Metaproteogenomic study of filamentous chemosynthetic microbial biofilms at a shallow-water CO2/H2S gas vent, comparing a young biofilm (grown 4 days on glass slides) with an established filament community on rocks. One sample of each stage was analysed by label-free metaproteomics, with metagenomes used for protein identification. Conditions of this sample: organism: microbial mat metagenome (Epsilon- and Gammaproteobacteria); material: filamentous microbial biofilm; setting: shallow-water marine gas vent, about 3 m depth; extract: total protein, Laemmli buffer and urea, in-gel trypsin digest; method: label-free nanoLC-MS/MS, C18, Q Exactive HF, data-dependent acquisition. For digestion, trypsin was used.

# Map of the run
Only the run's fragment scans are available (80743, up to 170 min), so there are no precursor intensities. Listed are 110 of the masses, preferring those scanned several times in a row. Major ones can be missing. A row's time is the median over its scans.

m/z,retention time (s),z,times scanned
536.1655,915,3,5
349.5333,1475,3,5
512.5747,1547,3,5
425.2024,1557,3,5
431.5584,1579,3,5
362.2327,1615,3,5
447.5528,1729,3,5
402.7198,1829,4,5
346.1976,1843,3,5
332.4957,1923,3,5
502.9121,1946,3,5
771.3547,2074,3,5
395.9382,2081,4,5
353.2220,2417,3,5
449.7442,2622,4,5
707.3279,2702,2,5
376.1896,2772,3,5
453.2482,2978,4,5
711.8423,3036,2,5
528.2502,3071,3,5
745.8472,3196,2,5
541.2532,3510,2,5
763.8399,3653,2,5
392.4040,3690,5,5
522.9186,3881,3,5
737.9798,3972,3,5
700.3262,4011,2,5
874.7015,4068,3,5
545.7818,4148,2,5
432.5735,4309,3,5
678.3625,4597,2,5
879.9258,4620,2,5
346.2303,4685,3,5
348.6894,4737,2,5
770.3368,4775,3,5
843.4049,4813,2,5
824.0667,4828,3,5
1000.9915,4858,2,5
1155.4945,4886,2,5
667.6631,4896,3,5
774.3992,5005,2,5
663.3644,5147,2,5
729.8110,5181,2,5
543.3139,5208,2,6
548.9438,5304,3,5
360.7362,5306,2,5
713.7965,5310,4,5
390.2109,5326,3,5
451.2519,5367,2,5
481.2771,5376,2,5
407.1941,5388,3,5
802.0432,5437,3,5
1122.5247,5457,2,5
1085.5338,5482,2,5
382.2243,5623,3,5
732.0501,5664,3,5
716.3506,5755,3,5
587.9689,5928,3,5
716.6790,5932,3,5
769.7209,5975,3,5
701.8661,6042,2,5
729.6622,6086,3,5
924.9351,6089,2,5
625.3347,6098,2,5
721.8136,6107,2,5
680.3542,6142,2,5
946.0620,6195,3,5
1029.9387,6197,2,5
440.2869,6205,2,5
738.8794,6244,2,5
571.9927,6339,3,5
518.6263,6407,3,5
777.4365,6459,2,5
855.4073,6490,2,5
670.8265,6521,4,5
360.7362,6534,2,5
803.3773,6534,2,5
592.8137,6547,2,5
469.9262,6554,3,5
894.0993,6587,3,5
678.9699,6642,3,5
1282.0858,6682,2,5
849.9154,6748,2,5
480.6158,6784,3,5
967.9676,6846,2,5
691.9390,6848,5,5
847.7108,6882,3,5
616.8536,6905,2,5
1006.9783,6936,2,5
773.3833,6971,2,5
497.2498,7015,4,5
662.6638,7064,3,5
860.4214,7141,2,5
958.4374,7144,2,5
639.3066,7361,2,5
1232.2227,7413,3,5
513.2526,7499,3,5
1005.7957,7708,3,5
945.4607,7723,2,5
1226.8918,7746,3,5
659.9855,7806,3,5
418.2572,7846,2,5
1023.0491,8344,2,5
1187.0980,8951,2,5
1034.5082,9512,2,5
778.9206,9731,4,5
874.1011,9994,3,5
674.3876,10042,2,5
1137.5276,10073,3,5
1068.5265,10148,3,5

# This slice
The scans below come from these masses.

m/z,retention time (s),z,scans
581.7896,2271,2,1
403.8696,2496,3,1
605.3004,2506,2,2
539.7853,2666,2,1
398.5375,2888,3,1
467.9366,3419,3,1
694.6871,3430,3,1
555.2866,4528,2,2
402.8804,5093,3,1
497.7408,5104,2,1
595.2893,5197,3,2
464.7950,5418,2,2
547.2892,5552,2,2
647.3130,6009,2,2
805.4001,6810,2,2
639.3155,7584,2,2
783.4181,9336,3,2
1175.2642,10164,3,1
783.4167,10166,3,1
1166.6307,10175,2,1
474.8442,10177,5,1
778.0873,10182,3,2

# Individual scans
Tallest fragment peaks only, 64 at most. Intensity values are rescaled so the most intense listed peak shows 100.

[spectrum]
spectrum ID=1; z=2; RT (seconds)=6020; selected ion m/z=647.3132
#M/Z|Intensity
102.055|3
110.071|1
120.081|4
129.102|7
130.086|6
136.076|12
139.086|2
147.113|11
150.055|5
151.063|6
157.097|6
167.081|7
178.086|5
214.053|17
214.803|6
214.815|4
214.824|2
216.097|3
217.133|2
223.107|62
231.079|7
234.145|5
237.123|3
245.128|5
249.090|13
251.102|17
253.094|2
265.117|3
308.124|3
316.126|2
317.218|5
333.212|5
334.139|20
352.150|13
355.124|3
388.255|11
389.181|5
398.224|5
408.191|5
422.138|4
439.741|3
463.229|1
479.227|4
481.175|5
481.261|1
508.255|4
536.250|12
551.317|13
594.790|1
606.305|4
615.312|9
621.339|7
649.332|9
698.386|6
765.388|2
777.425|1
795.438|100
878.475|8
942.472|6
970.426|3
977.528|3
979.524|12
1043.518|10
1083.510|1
Ion assignments: 147.11 y1, 317.22 y3, 388.26 y4, 551.32 y5, 698.39 y6, 795.44 y7, 398.22 y7++, 942.47 y8, 1043.52 y9, 251.10 b2, 352.15 b3, 129.10 y1-H2O, 130.09 y1-NH3, 878.48 y8-CH4SO, 463.23 y8-NH3++, 979.52 y9-CH4SO, 594.79 y10-H2O++, 334.14 b3-H2O, 481.18 b4-H2O, 970.43 b9-CH4SO, 1083.51 b10-CH4SO, 223.11 a2, 615.31 precursor-CH4SO++, 217.13 int(PF-CO), 231.08 int(TM[+15.9949]-H2O), 237.12 int(YT-CO), 245.13 int(PF), 249.09 int(TM[+15.9949]), 265.12 int(YT), 408.19 int(PFY), 479.23 int(PFYA), 536.25 int(PFYAG), 649.33 int(PFYAGI), 120.08 F immonium, 136.08 Y immonium
Peptide matches:
#1 SYTM[+15.9949]PFYAGIK (0.99)

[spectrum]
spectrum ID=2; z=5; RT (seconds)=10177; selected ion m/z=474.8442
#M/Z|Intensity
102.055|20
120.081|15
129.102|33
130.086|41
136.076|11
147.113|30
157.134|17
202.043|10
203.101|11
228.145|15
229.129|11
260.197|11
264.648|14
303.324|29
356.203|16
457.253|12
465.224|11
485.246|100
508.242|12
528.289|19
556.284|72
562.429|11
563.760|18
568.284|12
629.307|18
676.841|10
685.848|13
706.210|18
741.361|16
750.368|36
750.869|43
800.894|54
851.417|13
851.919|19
Ion assignments: 147.11 y1, 260.20 y2, 508.24 y9++, 629.31 y11++, 685.85 y12++, 750.37 y13++, 800.89 y14++, 851.42 y15++, 228.15 b2, 356.20 b3, 485.25 b4, 556.28 b5, 129.10 y1-H2O, 130.09 y1-NH3, 563.76 y10-H2O++, 676.84 y12-H2O++, 741.36 y13-H2O++, 457.25 a4, 528.29 a5, 203.10 int(TT), 102.06 E immonium, 750.87 y13++ isotope, 851.92 y15++ isotope
Peptide matches:
#1 ARQEAITTELIEIISGMESLK plus a calcium ion in place of two protons (+37.947 Da), site not determined (0.90)

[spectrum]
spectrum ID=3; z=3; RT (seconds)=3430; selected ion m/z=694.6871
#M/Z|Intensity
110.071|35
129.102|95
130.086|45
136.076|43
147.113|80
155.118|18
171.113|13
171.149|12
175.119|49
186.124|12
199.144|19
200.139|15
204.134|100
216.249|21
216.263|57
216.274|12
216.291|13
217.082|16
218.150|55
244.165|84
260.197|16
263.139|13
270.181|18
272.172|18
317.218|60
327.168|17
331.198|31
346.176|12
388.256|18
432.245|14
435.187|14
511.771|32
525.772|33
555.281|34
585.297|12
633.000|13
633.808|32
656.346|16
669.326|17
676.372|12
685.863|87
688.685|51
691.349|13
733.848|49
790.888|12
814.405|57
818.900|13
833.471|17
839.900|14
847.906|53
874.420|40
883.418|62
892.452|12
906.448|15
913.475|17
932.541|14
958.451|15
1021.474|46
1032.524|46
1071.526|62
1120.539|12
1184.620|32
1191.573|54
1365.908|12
Ion assignments: 147.11 y1, 218.15 y2, 317.22 y3, 388.26 y4, 1032.52 y10, 585.30 y11++, 656.35 y18+++, 814.41 b7, 913.48 b8, 525.77 b9++, 633.81 b11++, 669.33 b12++, 733.85 b13++, 847.91 b15++, 883.42 b16++, 129.10 y1-H2O, 130.09 y1-NH3, 200.14 y2-H2O, 818.90 y15-H2O++, 263.14 b5-H2O++, 1120.54 b10-NH3, 874.42 b16-H2O++, 688.69 precursor-H2O+++, 110.07 H immonium
Peptide matches:
#1 DAIKDRDVHSEAELDAVAK (0.99)

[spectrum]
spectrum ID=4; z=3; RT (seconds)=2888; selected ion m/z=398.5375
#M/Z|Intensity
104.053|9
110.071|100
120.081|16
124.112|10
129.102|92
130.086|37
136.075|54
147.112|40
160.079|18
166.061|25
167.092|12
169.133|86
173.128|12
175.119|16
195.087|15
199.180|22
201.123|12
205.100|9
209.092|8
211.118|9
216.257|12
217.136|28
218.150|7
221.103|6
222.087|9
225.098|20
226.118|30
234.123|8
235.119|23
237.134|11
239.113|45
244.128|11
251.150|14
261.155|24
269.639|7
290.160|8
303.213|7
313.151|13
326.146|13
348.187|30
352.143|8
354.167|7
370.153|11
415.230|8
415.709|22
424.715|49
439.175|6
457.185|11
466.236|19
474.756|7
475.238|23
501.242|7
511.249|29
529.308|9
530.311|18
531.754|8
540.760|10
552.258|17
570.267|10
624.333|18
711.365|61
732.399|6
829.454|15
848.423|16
Ion assignments: 147.11 y1, 261.16 y2, 348.19 y3, 511.25 y4, 624.33 y5, 711.37 y6, 848.42 y7, 424.72 y7++, 475.24 y8++, 540.76 y9++, 570.27 b5, 129.10 y1-H2O, 130.09 y1-NH3, 244.13 y2-NH3, 415.71 y7-H2O++, 466.24 y8-H2O++, 531.75 y9-H2O++, 552.26 b5-H2O, 217.14 a2, 173.13 int(SL-CO), 201.12 int(SL), 211.12 int(TH-CO), 221.10 int(TH-H2O), 225.10 int(HS), 239.11 int(TH), 326.15 int(THS), 352.14 int(MTH-H2O), 370.15 int(MTH), 457.19 int(MTHS), 501.24 int(HSLY), 104.05 M immonium, 110.07 H immonium, 136.08 Y immonium
Peptide matches:
#1 LMTHSLYSNK (0.99)

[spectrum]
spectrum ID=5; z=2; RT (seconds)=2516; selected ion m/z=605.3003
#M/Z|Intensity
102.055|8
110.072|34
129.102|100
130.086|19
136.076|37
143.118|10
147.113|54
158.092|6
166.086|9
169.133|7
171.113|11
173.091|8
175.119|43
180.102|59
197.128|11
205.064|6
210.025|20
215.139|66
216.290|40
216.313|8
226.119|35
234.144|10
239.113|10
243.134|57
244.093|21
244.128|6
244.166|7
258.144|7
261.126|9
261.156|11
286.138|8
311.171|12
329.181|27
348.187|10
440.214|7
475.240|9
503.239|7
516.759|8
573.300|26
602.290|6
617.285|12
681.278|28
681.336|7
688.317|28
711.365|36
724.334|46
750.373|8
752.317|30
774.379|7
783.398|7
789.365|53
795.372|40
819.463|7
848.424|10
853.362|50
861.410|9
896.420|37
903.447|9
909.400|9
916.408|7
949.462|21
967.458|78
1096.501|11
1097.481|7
Relative to scan 4, the neutral mass is about 16.00 Da heavier. Recurring here: that scan's y1, y2, y3, y6, y7 and y8++.
Ion assignments: 147.11 y1, 261.16 y2, 348.19 y3, 711.37 y6, 848.42 y7, 475.24 y8++, 1096.50 y9, 261.13 b2, 129.10 y1-H2O, 130.09 y1-NH3, 244.13 y2-NH3, 197.13 b2-CH4SO, 681.34 b6-H2O, 573.30 precursor-CH4SO++, 110.07 H immonium, 136.08 Y immonium
Peptide matches:
#1 LM[+15.9949]THSLYSNK (0.99)

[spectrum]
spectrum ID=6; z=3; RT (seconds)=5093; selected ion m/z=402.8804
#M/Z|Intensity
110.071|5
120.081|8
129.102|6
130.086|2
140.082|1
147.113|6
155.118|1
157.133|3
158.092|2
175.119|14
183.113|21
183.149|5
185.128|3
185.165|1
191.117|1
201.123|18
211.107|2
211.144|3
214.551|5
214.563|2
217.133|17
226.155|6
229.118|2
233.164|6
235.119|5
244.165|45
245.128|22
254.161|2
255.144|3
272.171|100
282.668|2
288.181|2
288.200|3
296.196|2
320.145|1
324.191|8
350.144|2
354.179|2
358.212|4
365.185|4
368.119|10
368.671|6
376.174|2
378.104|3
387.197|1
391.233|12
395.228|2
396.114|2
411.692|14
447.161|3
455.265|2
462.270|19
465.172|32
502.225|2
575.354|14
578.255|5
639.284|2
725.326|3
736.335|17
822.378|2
Ion assignments: 175.12 y1, 272.17 y2, 387.20 y3, 502.23 y4, 639.28 y5, 320.15 y5++, 736.34 y6, 368.67 y6++, 365.19 y9+++, 211.14 b2, 358.21 b3, 158.09 y1-NH3, 254.16 y2-H2O, 255.14 y2-NH3, 183.15 a2, 350.14 int(PHD), 368.12 int(HDD), 455.27 int(PFIP), 465.17 int(PHDD), 110.07 H immonium, 120.08 F immonium
Peptide matches:
#1 LPFIPHDDPR (0.99)

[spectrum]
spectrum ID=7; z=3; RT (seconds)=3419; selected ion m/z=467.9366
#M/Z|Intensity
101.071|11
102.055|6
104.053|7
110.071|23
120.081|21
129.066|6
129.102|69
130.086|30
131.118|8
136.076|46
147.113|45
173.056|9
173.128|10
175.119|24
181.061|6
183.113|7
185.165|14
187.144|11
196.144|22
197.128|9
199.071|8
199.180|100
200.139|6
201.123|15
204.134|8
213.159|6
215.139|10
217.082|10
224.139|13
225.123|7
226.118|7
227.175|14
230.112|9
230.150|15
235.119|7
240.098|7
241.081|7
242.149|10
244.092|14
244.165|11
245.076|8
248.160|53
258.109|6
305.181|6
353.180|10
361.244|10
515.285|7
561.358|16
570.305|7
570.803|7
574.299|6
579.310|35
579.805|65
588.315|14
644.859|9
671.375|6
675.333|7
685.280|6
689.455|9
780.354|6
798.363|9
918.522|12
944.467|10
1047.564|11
Ion assignments: 147.11 y1, 248.16 y2, 361.24 y3, 561.36 y5, 689.46 y6, 918.52 y8, 1047.56 y9, 588.32 y10++, 644.86 y11++, 227.18 b2, 129.10 y1-H2O, 130.09 y1-NH3, 230.15 y2-H2O, 515.29 y9-H2O++, 579.31 y10-H2O++, 579.81 y10-NH3++, 199.18 a2, 173.13 int(SL-CO), 183.11 int(SL-H2O), 187.14 int(IT-CO), 197.13 int(IT-H2O), 201.12 int(SL), 215.14 int(IT), 230.11 int(QE-CO), 240.10 int(QE-H2O), 242.15 int(IQ), 244.09 int(EN), 258.11 int(QE), 101.07 Q immonium, 102.06 E immonium
Peptide matches:
#1 LIQENDKSLITK (0.99)

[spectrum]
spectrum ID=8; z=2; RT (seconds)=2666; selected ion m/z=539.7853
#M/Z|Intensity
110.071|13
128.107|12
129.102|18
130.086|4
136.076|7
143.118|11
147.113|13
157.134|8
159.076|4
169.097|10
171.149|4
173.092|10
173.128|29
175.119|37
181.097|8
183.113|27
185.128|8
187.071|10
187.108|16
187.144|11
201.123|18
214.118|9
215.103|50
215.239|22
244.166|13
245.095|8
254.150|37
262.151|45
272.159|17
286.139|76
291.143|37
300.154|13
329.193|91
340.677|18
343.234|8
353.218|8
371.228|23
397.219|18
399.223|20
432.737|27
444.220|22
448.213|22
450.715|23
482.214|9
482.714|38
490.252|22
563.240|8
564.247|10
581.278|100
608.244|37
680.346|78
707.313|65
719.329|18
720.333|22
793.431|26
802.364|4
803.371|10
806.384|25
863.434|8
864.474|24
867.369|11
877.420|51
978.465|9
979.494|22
Ion assignments: 175.12 y1, 329.19 y3, 444.22 y4, 581.28 y5, 291.14 y5++, 680.35 y6, 340.68 y6++, 793.43 y7, 397.22 y7++, 864.47 y8, 432.74 y8++, 979.49 y9, 490.25 y9++, 215.10 b2, 286.14 b3, 399.22 b4, 564.25 y5-NH3, 187.11 a2, 371.23 a4, 157.13 int(AL-CO), 159.08 int(DA-CO), 185.13 int(AL), 187.07 int(DA), 300.15 int(DAL), 110.07 H immonium
Peptide matches:
#1 VDALVHDGPR (0.99)

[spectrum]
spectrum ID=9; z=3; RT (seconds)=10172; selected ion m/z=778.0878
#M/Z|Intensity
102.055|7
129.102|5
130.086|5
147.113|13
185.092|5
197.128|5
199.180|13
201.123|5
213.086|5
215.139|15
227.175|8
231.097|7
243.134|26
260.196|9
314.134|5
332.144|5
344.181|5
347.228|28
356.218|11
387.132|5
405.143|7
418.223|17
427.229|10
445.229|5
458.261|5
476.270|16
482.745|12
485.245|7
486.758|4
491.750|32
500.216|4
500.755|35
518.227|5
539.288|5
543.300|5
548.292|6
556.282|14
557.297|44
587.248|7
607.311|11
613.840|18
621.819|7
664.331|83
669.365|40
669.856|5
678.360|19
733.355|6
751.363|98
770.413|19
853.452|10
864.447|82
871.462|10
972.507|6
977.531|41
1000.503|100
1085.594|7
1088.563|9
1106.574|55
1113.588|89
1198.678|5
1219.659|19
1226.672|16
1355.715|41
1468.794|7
Relative to scan 2, this peptide measures about 37.94 Da lighter. Recurring here: that scan's b4, b5, y1 and y2.
Ion assignments: 147.11 y1, 260.20 y2, 347.23 y3, 476.27 y4, 607.31 y5, 664.33 y6, 751.36 y7, 864.45 y8, 977.53 y9, 1106.57 y10, 1219.66 y11, 485.25 b4, 556.28 b5, 669.37 b6, 770.41 b7, 871.46 b8, 1000.50 b9, 500.76 b9++, 1113.59 b10, 557.30 b10++, 1226.67 b11, 613.84 b11++, 1355.72 b12, 678.36 b12++, 1468.79 b13, 129.10 y1-H2O, 130.09 y1-NH3, 458.26 y4-H2O, 733.36 y7-H2O, 1088.56 y10-H2O, 853.45 b8-H2O, 427.23 b8-H2O++, 491.75 b9-H2O++, 548.29 b10-H2O++, 972.51 a9, 1085.59 a10, 1198.68 a11, 197.13 int(IT-H2O), 199.18 int(LI-CO), 201.12 int(IS), 213.09 int(TE-H2O), 215.14 int(IT), 227.18 int(LI), 231.10 int(TE), 243.13 int(EL), 314.13 int(TTE-H2O), 332.14 int(TTE), 344.18 int(TEL), 356.22 int(ELI), 405.14 int(SGME), 445.23 int(ITTE), 102.06 E immonium
Peptide matches:
#1 ARQEAITTELIEIISGMESLK (0.99)

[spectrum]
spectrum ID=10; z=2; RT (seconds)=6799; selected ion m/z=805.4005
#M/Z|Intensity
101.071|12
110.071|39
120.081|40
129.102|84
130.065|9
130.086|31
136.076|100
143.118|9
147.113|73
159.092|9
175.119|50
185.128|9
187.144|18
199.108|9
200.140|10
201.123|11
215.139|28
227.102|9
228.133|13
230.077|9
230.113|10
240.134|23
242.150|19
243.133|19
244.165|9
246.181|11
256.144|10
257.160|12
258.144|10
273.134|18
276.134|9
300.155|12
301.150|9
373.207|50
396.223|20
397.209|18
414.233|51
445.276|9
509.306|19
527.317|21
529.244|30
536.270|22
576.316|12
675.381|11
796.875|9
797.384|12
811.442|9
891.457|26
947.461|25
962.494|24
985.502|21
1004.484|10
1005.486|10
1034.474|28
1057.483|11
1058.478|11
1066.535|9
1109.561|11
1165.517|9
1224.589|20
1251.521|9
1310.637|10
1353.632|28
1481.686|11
Ion assignments: no assignments
Peptide matches: none found

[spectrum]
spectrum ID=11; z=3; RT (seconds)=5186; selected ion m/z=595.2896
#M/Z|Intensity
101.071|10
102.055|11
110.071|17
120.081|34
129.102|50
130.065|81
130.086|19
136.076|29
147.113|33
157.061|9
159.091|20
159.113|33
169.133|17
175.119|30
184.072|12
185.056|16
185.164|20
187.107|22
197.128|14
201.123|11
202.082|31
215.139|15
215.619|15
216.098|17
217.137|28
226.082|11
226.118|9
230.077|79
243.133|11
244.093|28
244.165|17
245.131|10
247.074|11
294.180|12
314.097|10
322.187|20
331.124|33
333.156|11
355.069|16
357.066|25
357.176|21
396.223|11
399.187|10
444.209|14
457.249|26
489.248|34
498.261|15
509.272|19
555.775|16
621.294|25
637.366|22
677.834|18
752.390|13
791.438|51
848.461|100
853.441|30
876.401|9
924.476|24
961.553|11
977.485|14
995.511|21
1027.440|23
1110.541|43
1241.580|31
Ion assignments: 147.11 y1, 294.18 y2, 509.27 y5, 637.37 y6, 752.39 y7, 853.44 y8, 924.48 y9, 995.51 y10, 498.26 y10++, 1110.54 y11, 555.78 y11++, 1241.58 y12, 621.29 y12++, 677.83 y13++, 187.11 b2, 129.10 y1-H2O, 130.09 y1-NH3, 159.11 a2, 216.10 int(GSA), 331.12 int(SNE), 357.18 int(NEL), 444.21 int(SNEL), 102.06 E immonium, 120.08 F immonium
Peptide matches:
#1 VSNELMDAATDKGSAFK (0.99)

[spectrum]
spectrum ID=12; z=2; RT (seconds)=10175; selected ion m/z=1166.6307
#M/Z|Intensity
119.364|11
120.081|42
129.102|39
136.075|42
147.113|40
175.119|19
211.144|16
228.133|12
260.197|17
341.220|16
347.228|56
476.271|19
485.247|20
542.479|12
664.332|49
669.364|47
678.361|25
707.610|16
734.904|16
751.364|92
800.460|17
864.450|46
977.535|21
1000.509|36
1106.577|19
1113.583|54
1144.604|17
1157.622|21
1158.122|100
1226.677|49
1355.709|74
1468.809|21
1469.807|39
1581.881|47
The same neutral mass as scan 9, in a different charge state and at about the same time. Shared peaks include scan 9's y2, y3, y4, y6, y7, y8, y9 and y10.
Ion assignments: 147.11 y1, 260.20 y2, 347.23 y3, 476.27 y4, 664.33 y6, 751.36 y7, 864.45 y8, 977.54 y9, 1106.58 y10, 485.25 b4, 669.36 b6, 1000.51 b9, 1113.58 b10, 1226.68 b11, 1355.71 b12, 678.36 b12++, 1468.81 b13, 734.90 b13++, 1581.88 b14, 129.10 y1-H2O, 1157.62 precursor-H2O++, 1158.12 precursor-NH3++
Peptide matches:
#1 ARQEAITTELIEIISGMESLK (0.99)

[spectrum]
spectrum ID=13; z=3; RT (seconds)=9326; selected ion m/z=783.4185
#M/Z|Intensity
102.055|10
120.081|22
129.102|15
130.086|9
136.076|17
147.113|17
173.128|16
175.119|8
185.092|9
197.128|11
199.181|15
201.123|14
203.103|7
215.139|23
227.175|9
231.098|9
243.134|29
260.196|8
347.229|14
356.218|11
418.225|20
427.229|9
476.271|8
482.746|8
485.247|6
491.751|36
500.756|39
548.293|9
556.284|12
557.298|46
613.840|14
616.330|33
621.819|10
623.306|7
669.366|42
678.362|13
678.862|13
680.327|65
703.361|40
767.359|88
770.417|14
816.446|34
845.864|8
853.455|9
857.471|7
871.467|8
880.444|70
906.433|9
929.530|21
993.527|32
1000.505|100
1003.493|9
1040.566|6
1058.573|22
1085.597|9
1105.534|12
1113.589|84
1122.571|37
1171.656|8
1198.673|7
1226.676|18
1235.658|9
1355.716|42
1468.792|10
Compared with scan 12, the neutral mass is about 15.99 Da heavier. Recurring here: scan 12's b11, b12, b12++, b13, y1, y2, y3 and y4. Shifted by that mass: scan 12's y6 to 680.33, y7 to 767.36, y8 to 880.44, y9 to 993.53, y10 to 1122.57.
Ion assignments: 147.11 y1, 260.20 y2, 347.23 y3, 476.27 y4, 623.31 y5, 680.33 y6, 767.36 y7, 880.44 y8, 993.53 y9, 1122.57 y10, 1235.66 y11, 485.25 b4, 556.28 b5, 669.37 b6, 770.42 b7, 871.47 b8, 1000.51 b9, 500.76 b9++, 1113.59 b10, 557.30 b10++, 1226.68 b11, 613.84 b11++, 1355.72 b12, 678.36 b12++, 1468.79 b13, 129.10 y1-H2O, 130.09 y1-NH3, 616.33 y6-CH4SO, 703.36 y7-CH4SO, 816.45 y8-CH4SO, 929.53 y9-CH4SO, 1058.57 y10-CH4SO, 1105.53 y10-NH3, 1171.66 y11-CH4SO, 853.46 b8-H2O, 427.23 b8-H2O++, 491.75 b9-H2O++, 548.29 b10-H2O++, 1085.60 a10, 1198.67 a11, 173.13 int(IS-CO), 185.09 int(TT-H2O), 197.13 int(IT-H2O), 199.18 int(LI-CO), 201.12 int(IS), 203.10 int(TT), 215.14 int(IT), 227.18 int(LI), 231.10 int(TE), 243.13 int(EL), 356.22 int(ELI), 102.06 E immonium, 678.86 b12++ isotope
Peptide matches:
#1 ARQEAITTELIEIISGM[+15.9949]ESLK (0.99)

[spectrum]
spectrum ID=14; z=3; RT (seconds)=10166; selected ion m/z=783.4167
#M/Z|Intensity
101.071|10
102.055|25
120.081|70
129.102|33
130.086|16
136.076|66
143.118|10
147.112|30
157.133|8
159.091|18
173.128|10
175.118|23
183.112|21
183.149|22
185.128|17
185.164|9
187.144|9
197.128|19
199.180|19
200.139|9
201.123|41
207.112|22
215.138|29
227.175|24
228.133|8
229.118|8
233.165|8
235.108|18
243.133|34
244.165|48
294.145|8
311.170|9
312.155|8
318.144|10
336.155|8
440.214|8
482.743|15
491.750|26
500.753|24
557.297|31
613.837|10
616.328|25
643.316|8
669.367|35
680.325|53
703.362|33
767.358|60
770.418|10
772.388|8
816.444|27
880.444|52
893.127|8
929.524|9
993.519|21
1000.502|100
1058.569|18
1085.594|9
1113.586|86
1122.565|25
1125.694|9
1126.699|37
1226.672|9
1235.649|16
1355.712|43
The same precursor as scan 13, but 14 min later. The peaks in common include scan 13's b12, y1, y6, y7, y8, y9, y10 and y11.
Ion assignments: 147.11 y1, 312.16 y5++, 680.33 y6, 767.36 y7, 880.44 y8, 993.52 y9, 1122.57 y10, 1235.65 y11, 669.37 b6, 770.42 b7, 1000.50 b9, 500.75 b9++, 1113.59 b10, 557.30 b10++, 1226.67 b11, 613.84 b11++, 1355.71 b12, 129.10 y1-H2O, 130.09 y1-NH3, 616.33 y6-CH4SO, 703.36 y7-CH4SO, 816.44 y8-CH4SO, 929.52 y9-CH4SO, 1058.57 y10-CH4SO, 491.75 b9-H2O++, 1085.59 a10, 157.13 int(AI-CO), 173.13 int(IS-CO), 183.11 int(IS-H2O), 185.13 int(AI), 187.14 int(IT-CO), 197.13 int(IT-H2O), 199.18 int(LI-CO), 201.12 int(IS), 215.14 int(IT), 227.18 int(LI), 243.13 int(EL), 101.07 Q immonium, 102.06 E immonium
Peptide matches:
#1 ARQEAITTELIEIISGM[+15.9949]ESLK (0.99)

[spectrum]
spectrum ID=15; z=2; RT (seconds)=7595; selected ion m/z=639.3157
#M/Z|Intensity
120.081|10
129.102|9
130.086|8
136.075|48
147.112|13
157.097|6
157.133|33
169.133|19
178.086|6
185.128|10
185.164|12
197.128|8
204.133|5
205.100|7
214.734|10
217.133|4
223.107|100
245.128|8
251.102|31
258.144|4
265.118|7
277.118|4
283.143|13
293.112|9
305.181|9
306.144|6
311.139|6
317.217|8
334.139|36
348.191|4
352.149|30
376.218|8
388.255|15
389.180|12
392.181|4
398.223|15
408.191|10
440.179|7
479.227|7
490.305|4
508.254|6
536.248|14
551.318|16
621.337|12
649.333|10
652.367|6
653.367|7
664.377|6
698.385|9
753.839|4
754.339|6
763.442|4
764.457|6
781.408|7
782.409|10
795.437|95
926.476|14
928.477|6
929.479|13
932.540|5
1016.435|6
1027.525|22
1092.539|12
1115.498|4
Compared with scan 1, this peptide measures about 16.00 Da lighter. Shared peaks include scan 1's b3, y1, y3, y4, y5, y6, y7 and y7++. Shifted by that mass: scan 1's y8 to 926.48, y9 to 1027.53.
Ion assignments: 147.11 y1, 317.22 y3, 388.26 y4, 551.32 y5, 698.39 y6, 795.44 y7, 398.22 y7++, 926.48 y8, 1027.53 y9, 251.10 b2, 352.15 b3, 129.10 y1-H2O, 130.09 y1-NH3, 334.14 b3-H2O, 223.11 a2, 217.13 int(PF-CO), 245.13 int(PF), 265.12 int(YT), 283.14 int(FY-CO), 311.14 int(FY), 408.19 int(PFY), 479.23 int(PFYA), 536.25 int(PFYAG), 649.33 int(PFYAGI), 120.08 F immonium, 136.08 Y immonium
Peptide matches:
#1 SYTMPFYAGIK (0.99)

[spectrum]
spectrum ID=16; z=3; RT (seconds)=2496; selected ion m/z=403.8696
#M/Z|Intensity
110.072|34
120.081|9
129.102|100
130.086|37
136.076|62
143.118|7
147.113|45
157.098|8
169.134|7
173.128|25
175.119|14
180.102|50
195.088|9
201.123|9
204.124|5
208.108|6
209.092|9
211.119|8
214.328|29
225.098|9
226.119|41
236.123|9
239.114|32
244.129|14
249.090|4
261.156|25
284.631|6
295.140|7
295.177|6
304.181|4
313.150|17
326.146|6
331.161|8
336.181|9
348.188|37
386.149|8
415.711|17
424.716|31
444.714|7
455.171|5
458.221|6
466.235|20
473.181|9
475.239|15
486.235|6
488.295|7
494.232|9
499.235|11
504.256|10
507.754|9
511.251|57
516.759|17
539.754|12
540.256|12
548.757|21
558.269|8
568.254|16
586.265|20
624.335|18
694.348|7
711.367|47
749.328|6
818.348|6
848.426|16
The same neutral mass as scan 5, in a different charge state and at about the same time. The peaks in common include that scan's y1, y2, y3, y6, y7 and y8++.
Ion assignments: 147.11 y1, 261.16 y2, 348.19 y3, 511.25 y4, 624.34 y5, 711.37 y6, 848.43 y7, 424.72 y7++, 475.24 y8++, 548.76 y9++, 499.24 b4, 586.27 b5, 129.10 y1-H2O, 130.09 y1-NH3, 244.13 y2-NH3, 331.16 y3-NH3, 415.71 y7-H2O++, 466.24 y8-H2O++, 516.76 y9-CH4SO++, 539.75 y9-H2O++, 568.25 b5-H2O, 284.63 b5-H2O++, 558.27 a5, 173.13 int(SL-CO), 201.12 int(SL), 211.12 int(TH-CO), 225.10 int(HS), 239.11 int(TH), 249.09 int(M[+15.9949]T), 326.15 int(THS), 386.15 int(M[+15.9949]TH), 473.18 int(M[+15.9949]THS), 110.07 H immonium, 136.08 Y immonium, 540.26 y9-H2O++ isotope
Peptide matches:
#1 LM[+15.9949]THSLYSNK (0.99)

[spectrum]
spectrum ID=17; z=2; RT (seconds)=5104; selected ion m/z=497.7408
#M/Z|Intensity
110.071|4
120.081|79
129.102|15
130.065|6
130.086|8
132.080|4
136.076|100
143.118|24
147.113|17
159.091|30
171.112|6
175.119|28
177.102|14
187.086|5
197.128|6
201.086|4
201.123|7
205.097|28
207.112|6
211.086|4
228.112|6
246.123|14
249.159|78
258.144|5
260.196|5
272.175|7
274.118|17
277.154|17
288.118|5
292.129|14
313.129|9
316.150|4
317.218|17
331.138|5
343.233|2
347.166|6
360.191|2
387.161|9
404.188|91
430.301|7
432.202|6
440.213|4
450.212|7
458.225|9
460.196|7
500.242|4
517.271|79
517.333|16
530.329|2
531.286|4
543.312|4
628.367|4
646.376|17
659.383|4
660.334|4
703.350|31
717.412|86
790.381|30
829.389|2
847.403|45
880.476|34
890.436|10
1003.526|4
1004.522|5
Ion assignments: 175.12 y1, 347.17 y3, 404.19 y4, 517.27 y5, 703.35 y6, 790.38 y7, 847.40 y8, 205.10 b2, 292.13 b3, 387.16 y4-NH3, 500.24 y5-NH3, 829.39 y8-H2O, 187.09 b2-H2O, 274.12 b3-H2O, 460.20 b4-H2O, 177.10 a2, 143.12 int(IG-CO), 171.11 int(IG), 313.13 int(GSW-H2O), 331.14 int(GSW), 120.08 F immonium, 159.09 W immonium
Peptide matches:
#1 FGSWIGGDR (0.99)

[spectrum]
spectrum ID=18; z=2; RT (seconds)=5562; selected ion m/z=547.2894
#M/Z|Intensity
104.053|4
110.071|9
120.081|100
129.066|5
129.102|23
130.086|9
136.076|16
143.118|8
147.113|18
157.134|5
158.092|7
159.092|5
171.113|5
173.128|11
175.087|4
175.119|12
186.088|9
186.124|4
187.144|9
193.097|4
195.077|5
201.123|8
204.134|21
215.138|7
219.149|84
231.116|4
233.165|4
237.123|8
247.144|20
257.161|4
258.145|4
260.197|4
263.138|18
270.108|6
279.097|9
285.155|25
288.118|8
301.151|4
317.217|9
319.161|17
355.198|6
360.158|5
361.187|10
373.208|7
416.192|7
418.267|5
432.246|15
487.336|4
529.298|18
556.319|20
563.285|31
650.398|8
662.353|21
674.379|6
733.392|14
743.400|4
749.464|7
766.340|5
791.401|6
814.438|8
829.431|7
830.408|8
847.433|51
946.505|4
Ion assignments: 147.11 y1, 204.13 y2, 319.16 y3, 432.25 y4, 563.29 y5, 662.35 y6, 733.39 y7, 847.43 y8, 946.51 y9, 247.14 b2, 361.19 b3, 129.10 y1-H2O, 130.09 y1-NH3, 186.12 y2-H2O, 301.15 y3-H2O, 830.41 y8-NH3, 219.15 a2, 143.12 int(AV-CO), 158.09 int(NA-CO), 171.11 int(AV), 186.09 int(NA), 231.12 int(VM), 285.16 int(VNA), 360.16 int(MLD), 416.19 int(NAVM), 104.05 M immonium, 120.08 F immonium
Peptide matches:
#1 FVNAVMLDGK (0.99)

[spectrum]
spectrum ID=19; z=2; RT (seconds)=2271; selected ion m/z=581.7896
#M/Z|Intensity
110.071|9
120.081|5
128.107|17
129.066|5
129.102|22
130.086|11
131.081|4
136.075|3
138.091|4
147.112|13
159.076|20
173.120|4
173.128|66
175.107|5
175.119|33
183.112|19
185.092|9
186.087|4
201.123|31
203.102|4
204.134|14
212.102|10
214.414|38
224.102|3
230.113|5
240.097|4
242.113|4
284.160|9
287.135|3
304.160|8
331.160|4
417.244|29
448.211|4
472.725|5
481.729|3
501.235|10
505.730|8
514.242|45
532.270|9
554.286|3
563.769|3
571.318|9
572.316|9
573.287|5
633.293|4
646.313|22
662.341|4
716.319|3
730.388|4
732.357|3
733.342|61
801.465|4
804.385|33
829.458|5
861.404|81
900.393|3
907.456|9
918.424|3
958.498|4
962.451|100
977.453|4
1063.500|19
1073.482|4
Ion assignments: 175.12 y1, 304.16 y2, 417.24 y3, 532.27 y4, 646.31 y5, 733.34 y6, 804.39 y7, 861.40 y8, 962.45 y9, 481.73 y9++, 1063.50 y10, 201.12 b2, 287.14 y2-NH3, 716.32 y6-NH3, 472.73 y9-H2O++, 183.11 b2-H2O, 284.16 b3-H2O, 173.13 a2, 129.07 int(GA), 131.08 int(TG-CO), 159.08 int(TG), 175.11 int(TT-CO), 185.09 int(TT-H2O), 203.10 int(TT), 212.10 int(TGA-H2O), 230.11 int(TGA), 331.16 int(TTGA)
Peptide matches:
#1 VTTGASNDIER (0.50)
#2 VTTGASNDLER (0.50)
Leucine and isoleucine cannot be told apart here.

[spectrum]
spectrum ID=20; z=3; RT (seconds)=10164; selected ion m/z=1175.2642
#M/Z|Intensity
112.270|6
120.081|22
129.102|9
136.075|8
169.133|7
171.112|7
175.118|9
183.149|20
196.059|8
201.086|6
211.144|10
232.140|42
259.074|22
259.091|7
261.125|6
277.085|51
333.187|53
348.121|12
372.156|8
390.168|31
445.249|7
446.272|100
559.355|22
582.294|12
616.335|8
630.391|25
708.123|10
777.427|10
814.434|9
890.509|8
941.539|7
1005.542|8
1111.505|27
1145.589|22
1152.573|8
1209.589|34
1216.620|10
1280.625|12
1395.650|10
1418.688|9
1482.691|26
Ion assignments: 175.12 y1, 232.14 y2, 333.19 y3, 446.27 y4, 559.36 y5, 630.39 y6, 1152.57 y10, 1209.59 y11, 1280.63 y12, 1395.65 y13, 1482.69 y14, 277.09 b2, 390.17 b3, 814.43 b7, 259.07 b2-H2O, 372.16 b3-H2O, 582.29 b5-H2O, 183.15 int(LP-CO), 201.09 int(EA), 211.14 int(LP), 259.09 int(EE), 261.13 int(M[+15.9949]L), 136.08 Y immonium
Peptide matches:
#1 EM[+15.9949]LPILTKPLIQYGVEEASDAGMDIM[+31.9898]AIITGR (0.25)
#2 EM[+15.9949]LPILTKPLIQYGVEEASDAGM[+31.9898]DIMAIITGR (0.15)
These differ only in where the modification sits.

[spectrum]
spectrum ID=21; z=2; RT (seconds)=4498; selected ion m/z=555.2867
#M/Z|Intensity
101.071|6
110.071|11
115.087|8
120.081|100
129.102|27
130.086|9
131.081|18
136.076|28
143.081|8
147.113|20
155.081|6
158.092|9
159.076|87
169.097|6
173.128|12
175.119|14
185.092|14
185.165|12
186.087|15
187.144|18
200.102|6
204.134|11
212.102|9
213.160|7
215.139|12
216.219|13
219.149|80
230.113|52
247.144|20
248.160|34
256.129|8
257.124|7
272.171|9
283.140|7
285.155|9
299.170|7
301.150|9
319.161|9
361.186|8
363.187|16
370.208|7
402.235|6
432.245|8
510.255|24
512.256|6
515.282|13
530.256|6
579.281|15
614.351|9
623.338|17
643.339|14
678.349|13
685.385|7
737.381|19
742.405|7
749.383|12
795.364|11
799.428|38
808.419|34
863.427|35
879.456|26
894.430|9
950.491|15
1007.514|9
Compared with scan 18, this peptide measures about 15.99 Da heavier. The peaks in common include scan 18's b2, b3, y1, y2, y3 and y4. Moved by the same mass: that scan's y5 to 579.28, y6 to 678.35, y7 to 749.38, y8 to 863.43.
Ion assignments: 147.11 y1, 204.13 y2, 319.16 y3, 432.25 y4, 579.28 y5, 678.35 y6, 749.38 y7, 863.43 y8, 247.14 b2, 361.19 b3, 129.10 y1-H2O, 130.09 y1-NH3, 301.15 y3-H2O, 515.28 y5-CH4SO, 614.35 y6-CH4SO, 685.39 y7-CH4SO, 799.43 y8-CH4SO, 219.15 a2, 285.16 int(VNA), 120.08 F immonium
Peptide matches:
#1 FVNAVM[+15.9949]LDGK (0.99)

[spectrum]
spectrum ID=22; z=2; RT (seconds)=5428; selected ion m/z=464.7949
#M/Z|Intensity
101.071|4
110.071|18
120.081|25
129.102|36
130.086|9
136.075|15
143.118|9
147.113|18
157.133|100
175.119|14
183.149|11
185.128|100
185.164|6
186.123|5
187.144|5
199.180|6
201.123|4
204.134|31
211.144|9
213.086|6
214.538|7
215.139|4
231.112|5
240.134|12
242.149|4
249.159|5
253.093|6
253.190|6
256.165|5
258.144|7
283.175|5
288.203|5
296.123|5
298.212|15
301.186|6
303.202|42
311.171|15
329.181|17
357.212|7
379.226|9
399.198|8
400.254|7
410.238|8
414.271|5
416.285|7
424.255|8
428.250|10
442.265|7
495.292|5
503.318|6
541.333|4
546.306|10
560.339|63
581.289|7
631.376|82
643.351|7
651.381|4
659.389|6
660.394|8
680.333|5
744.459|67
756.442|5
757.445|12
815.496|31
Ion assignments: 147.11 y1, 204.13 y2, 303.20 y3, 416.29 y4, 503.32 y5, 560.34 y6, 631.38 y7, 744.46 y8, 815.50 y9, 185.13 b2, 298.21 b3, 129.10 y1-H2O, 130.09 y1-NH3, 186.12 y2-H2O, 495.29 b6-H2O, 157.13 a2, 201.12 int(SI), 240.13 int(GSI-H2O), 242.15 int(IAG), 256.17 int(AIA), 258.14 int(GSI), 329.18 int(IAGS), 357.21 int(GSIV)
Peptide matches:
#1 LAIAGSIVGK (0.50)
#2 LALAGSIVGK (0.50)
Leucine and isoleucine cannot be told apart here.

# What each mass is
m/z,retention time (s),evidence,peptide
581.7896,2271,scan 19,VTTGASNDIER (I or L uncertain)
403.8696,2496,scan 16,LM[+15.9949]THSLYSNK
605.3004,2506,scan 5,LM[+15.9949]THSLYSNK
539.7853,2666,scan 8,VDALVHDGPR
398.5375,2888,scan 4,LMTHSLYSNK
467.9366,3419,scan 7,LIQENDKSLITK
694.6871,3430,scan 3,DAIKDRDVHSEAELDAVAK
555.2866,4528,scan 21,FVNAVM[+15.9949]LDGK
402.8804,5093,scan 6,LPFIPHDDPR
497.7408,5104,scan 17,FGSWIGGDR
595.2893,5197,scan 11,VSNELMDAATDKGSAFK
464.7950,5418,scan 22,LAIAGSIVGK (I or L uncertain)
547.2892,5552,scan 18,FVNAVMLDGK
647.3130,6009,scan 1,SYTM[+15.9949]PFYAGIK
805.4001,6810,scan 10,not assigned
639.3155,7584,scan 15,SYTMPFYAGIK
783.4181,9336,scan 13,ARQEAITTELIEIISGM[+15.9949]ESLK
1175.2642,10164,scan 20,EM[+15.9949]LPILTKPLIQYGVEEASDAGMDIM[+31.9898]AIITGR (only a guess)
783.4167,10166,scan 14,ARQEAITTELIEIISGM[+15.9949]ESLK
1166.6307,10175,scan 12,ARQEAITTELIEIISGMESLK
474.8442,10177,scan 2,"ARQEAITTELIEIISGMESLK plus a calcium ion in place of two protons (+37.947 Da), site not determined"
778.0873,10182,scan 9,ARQEAITTELIEIISGMESLK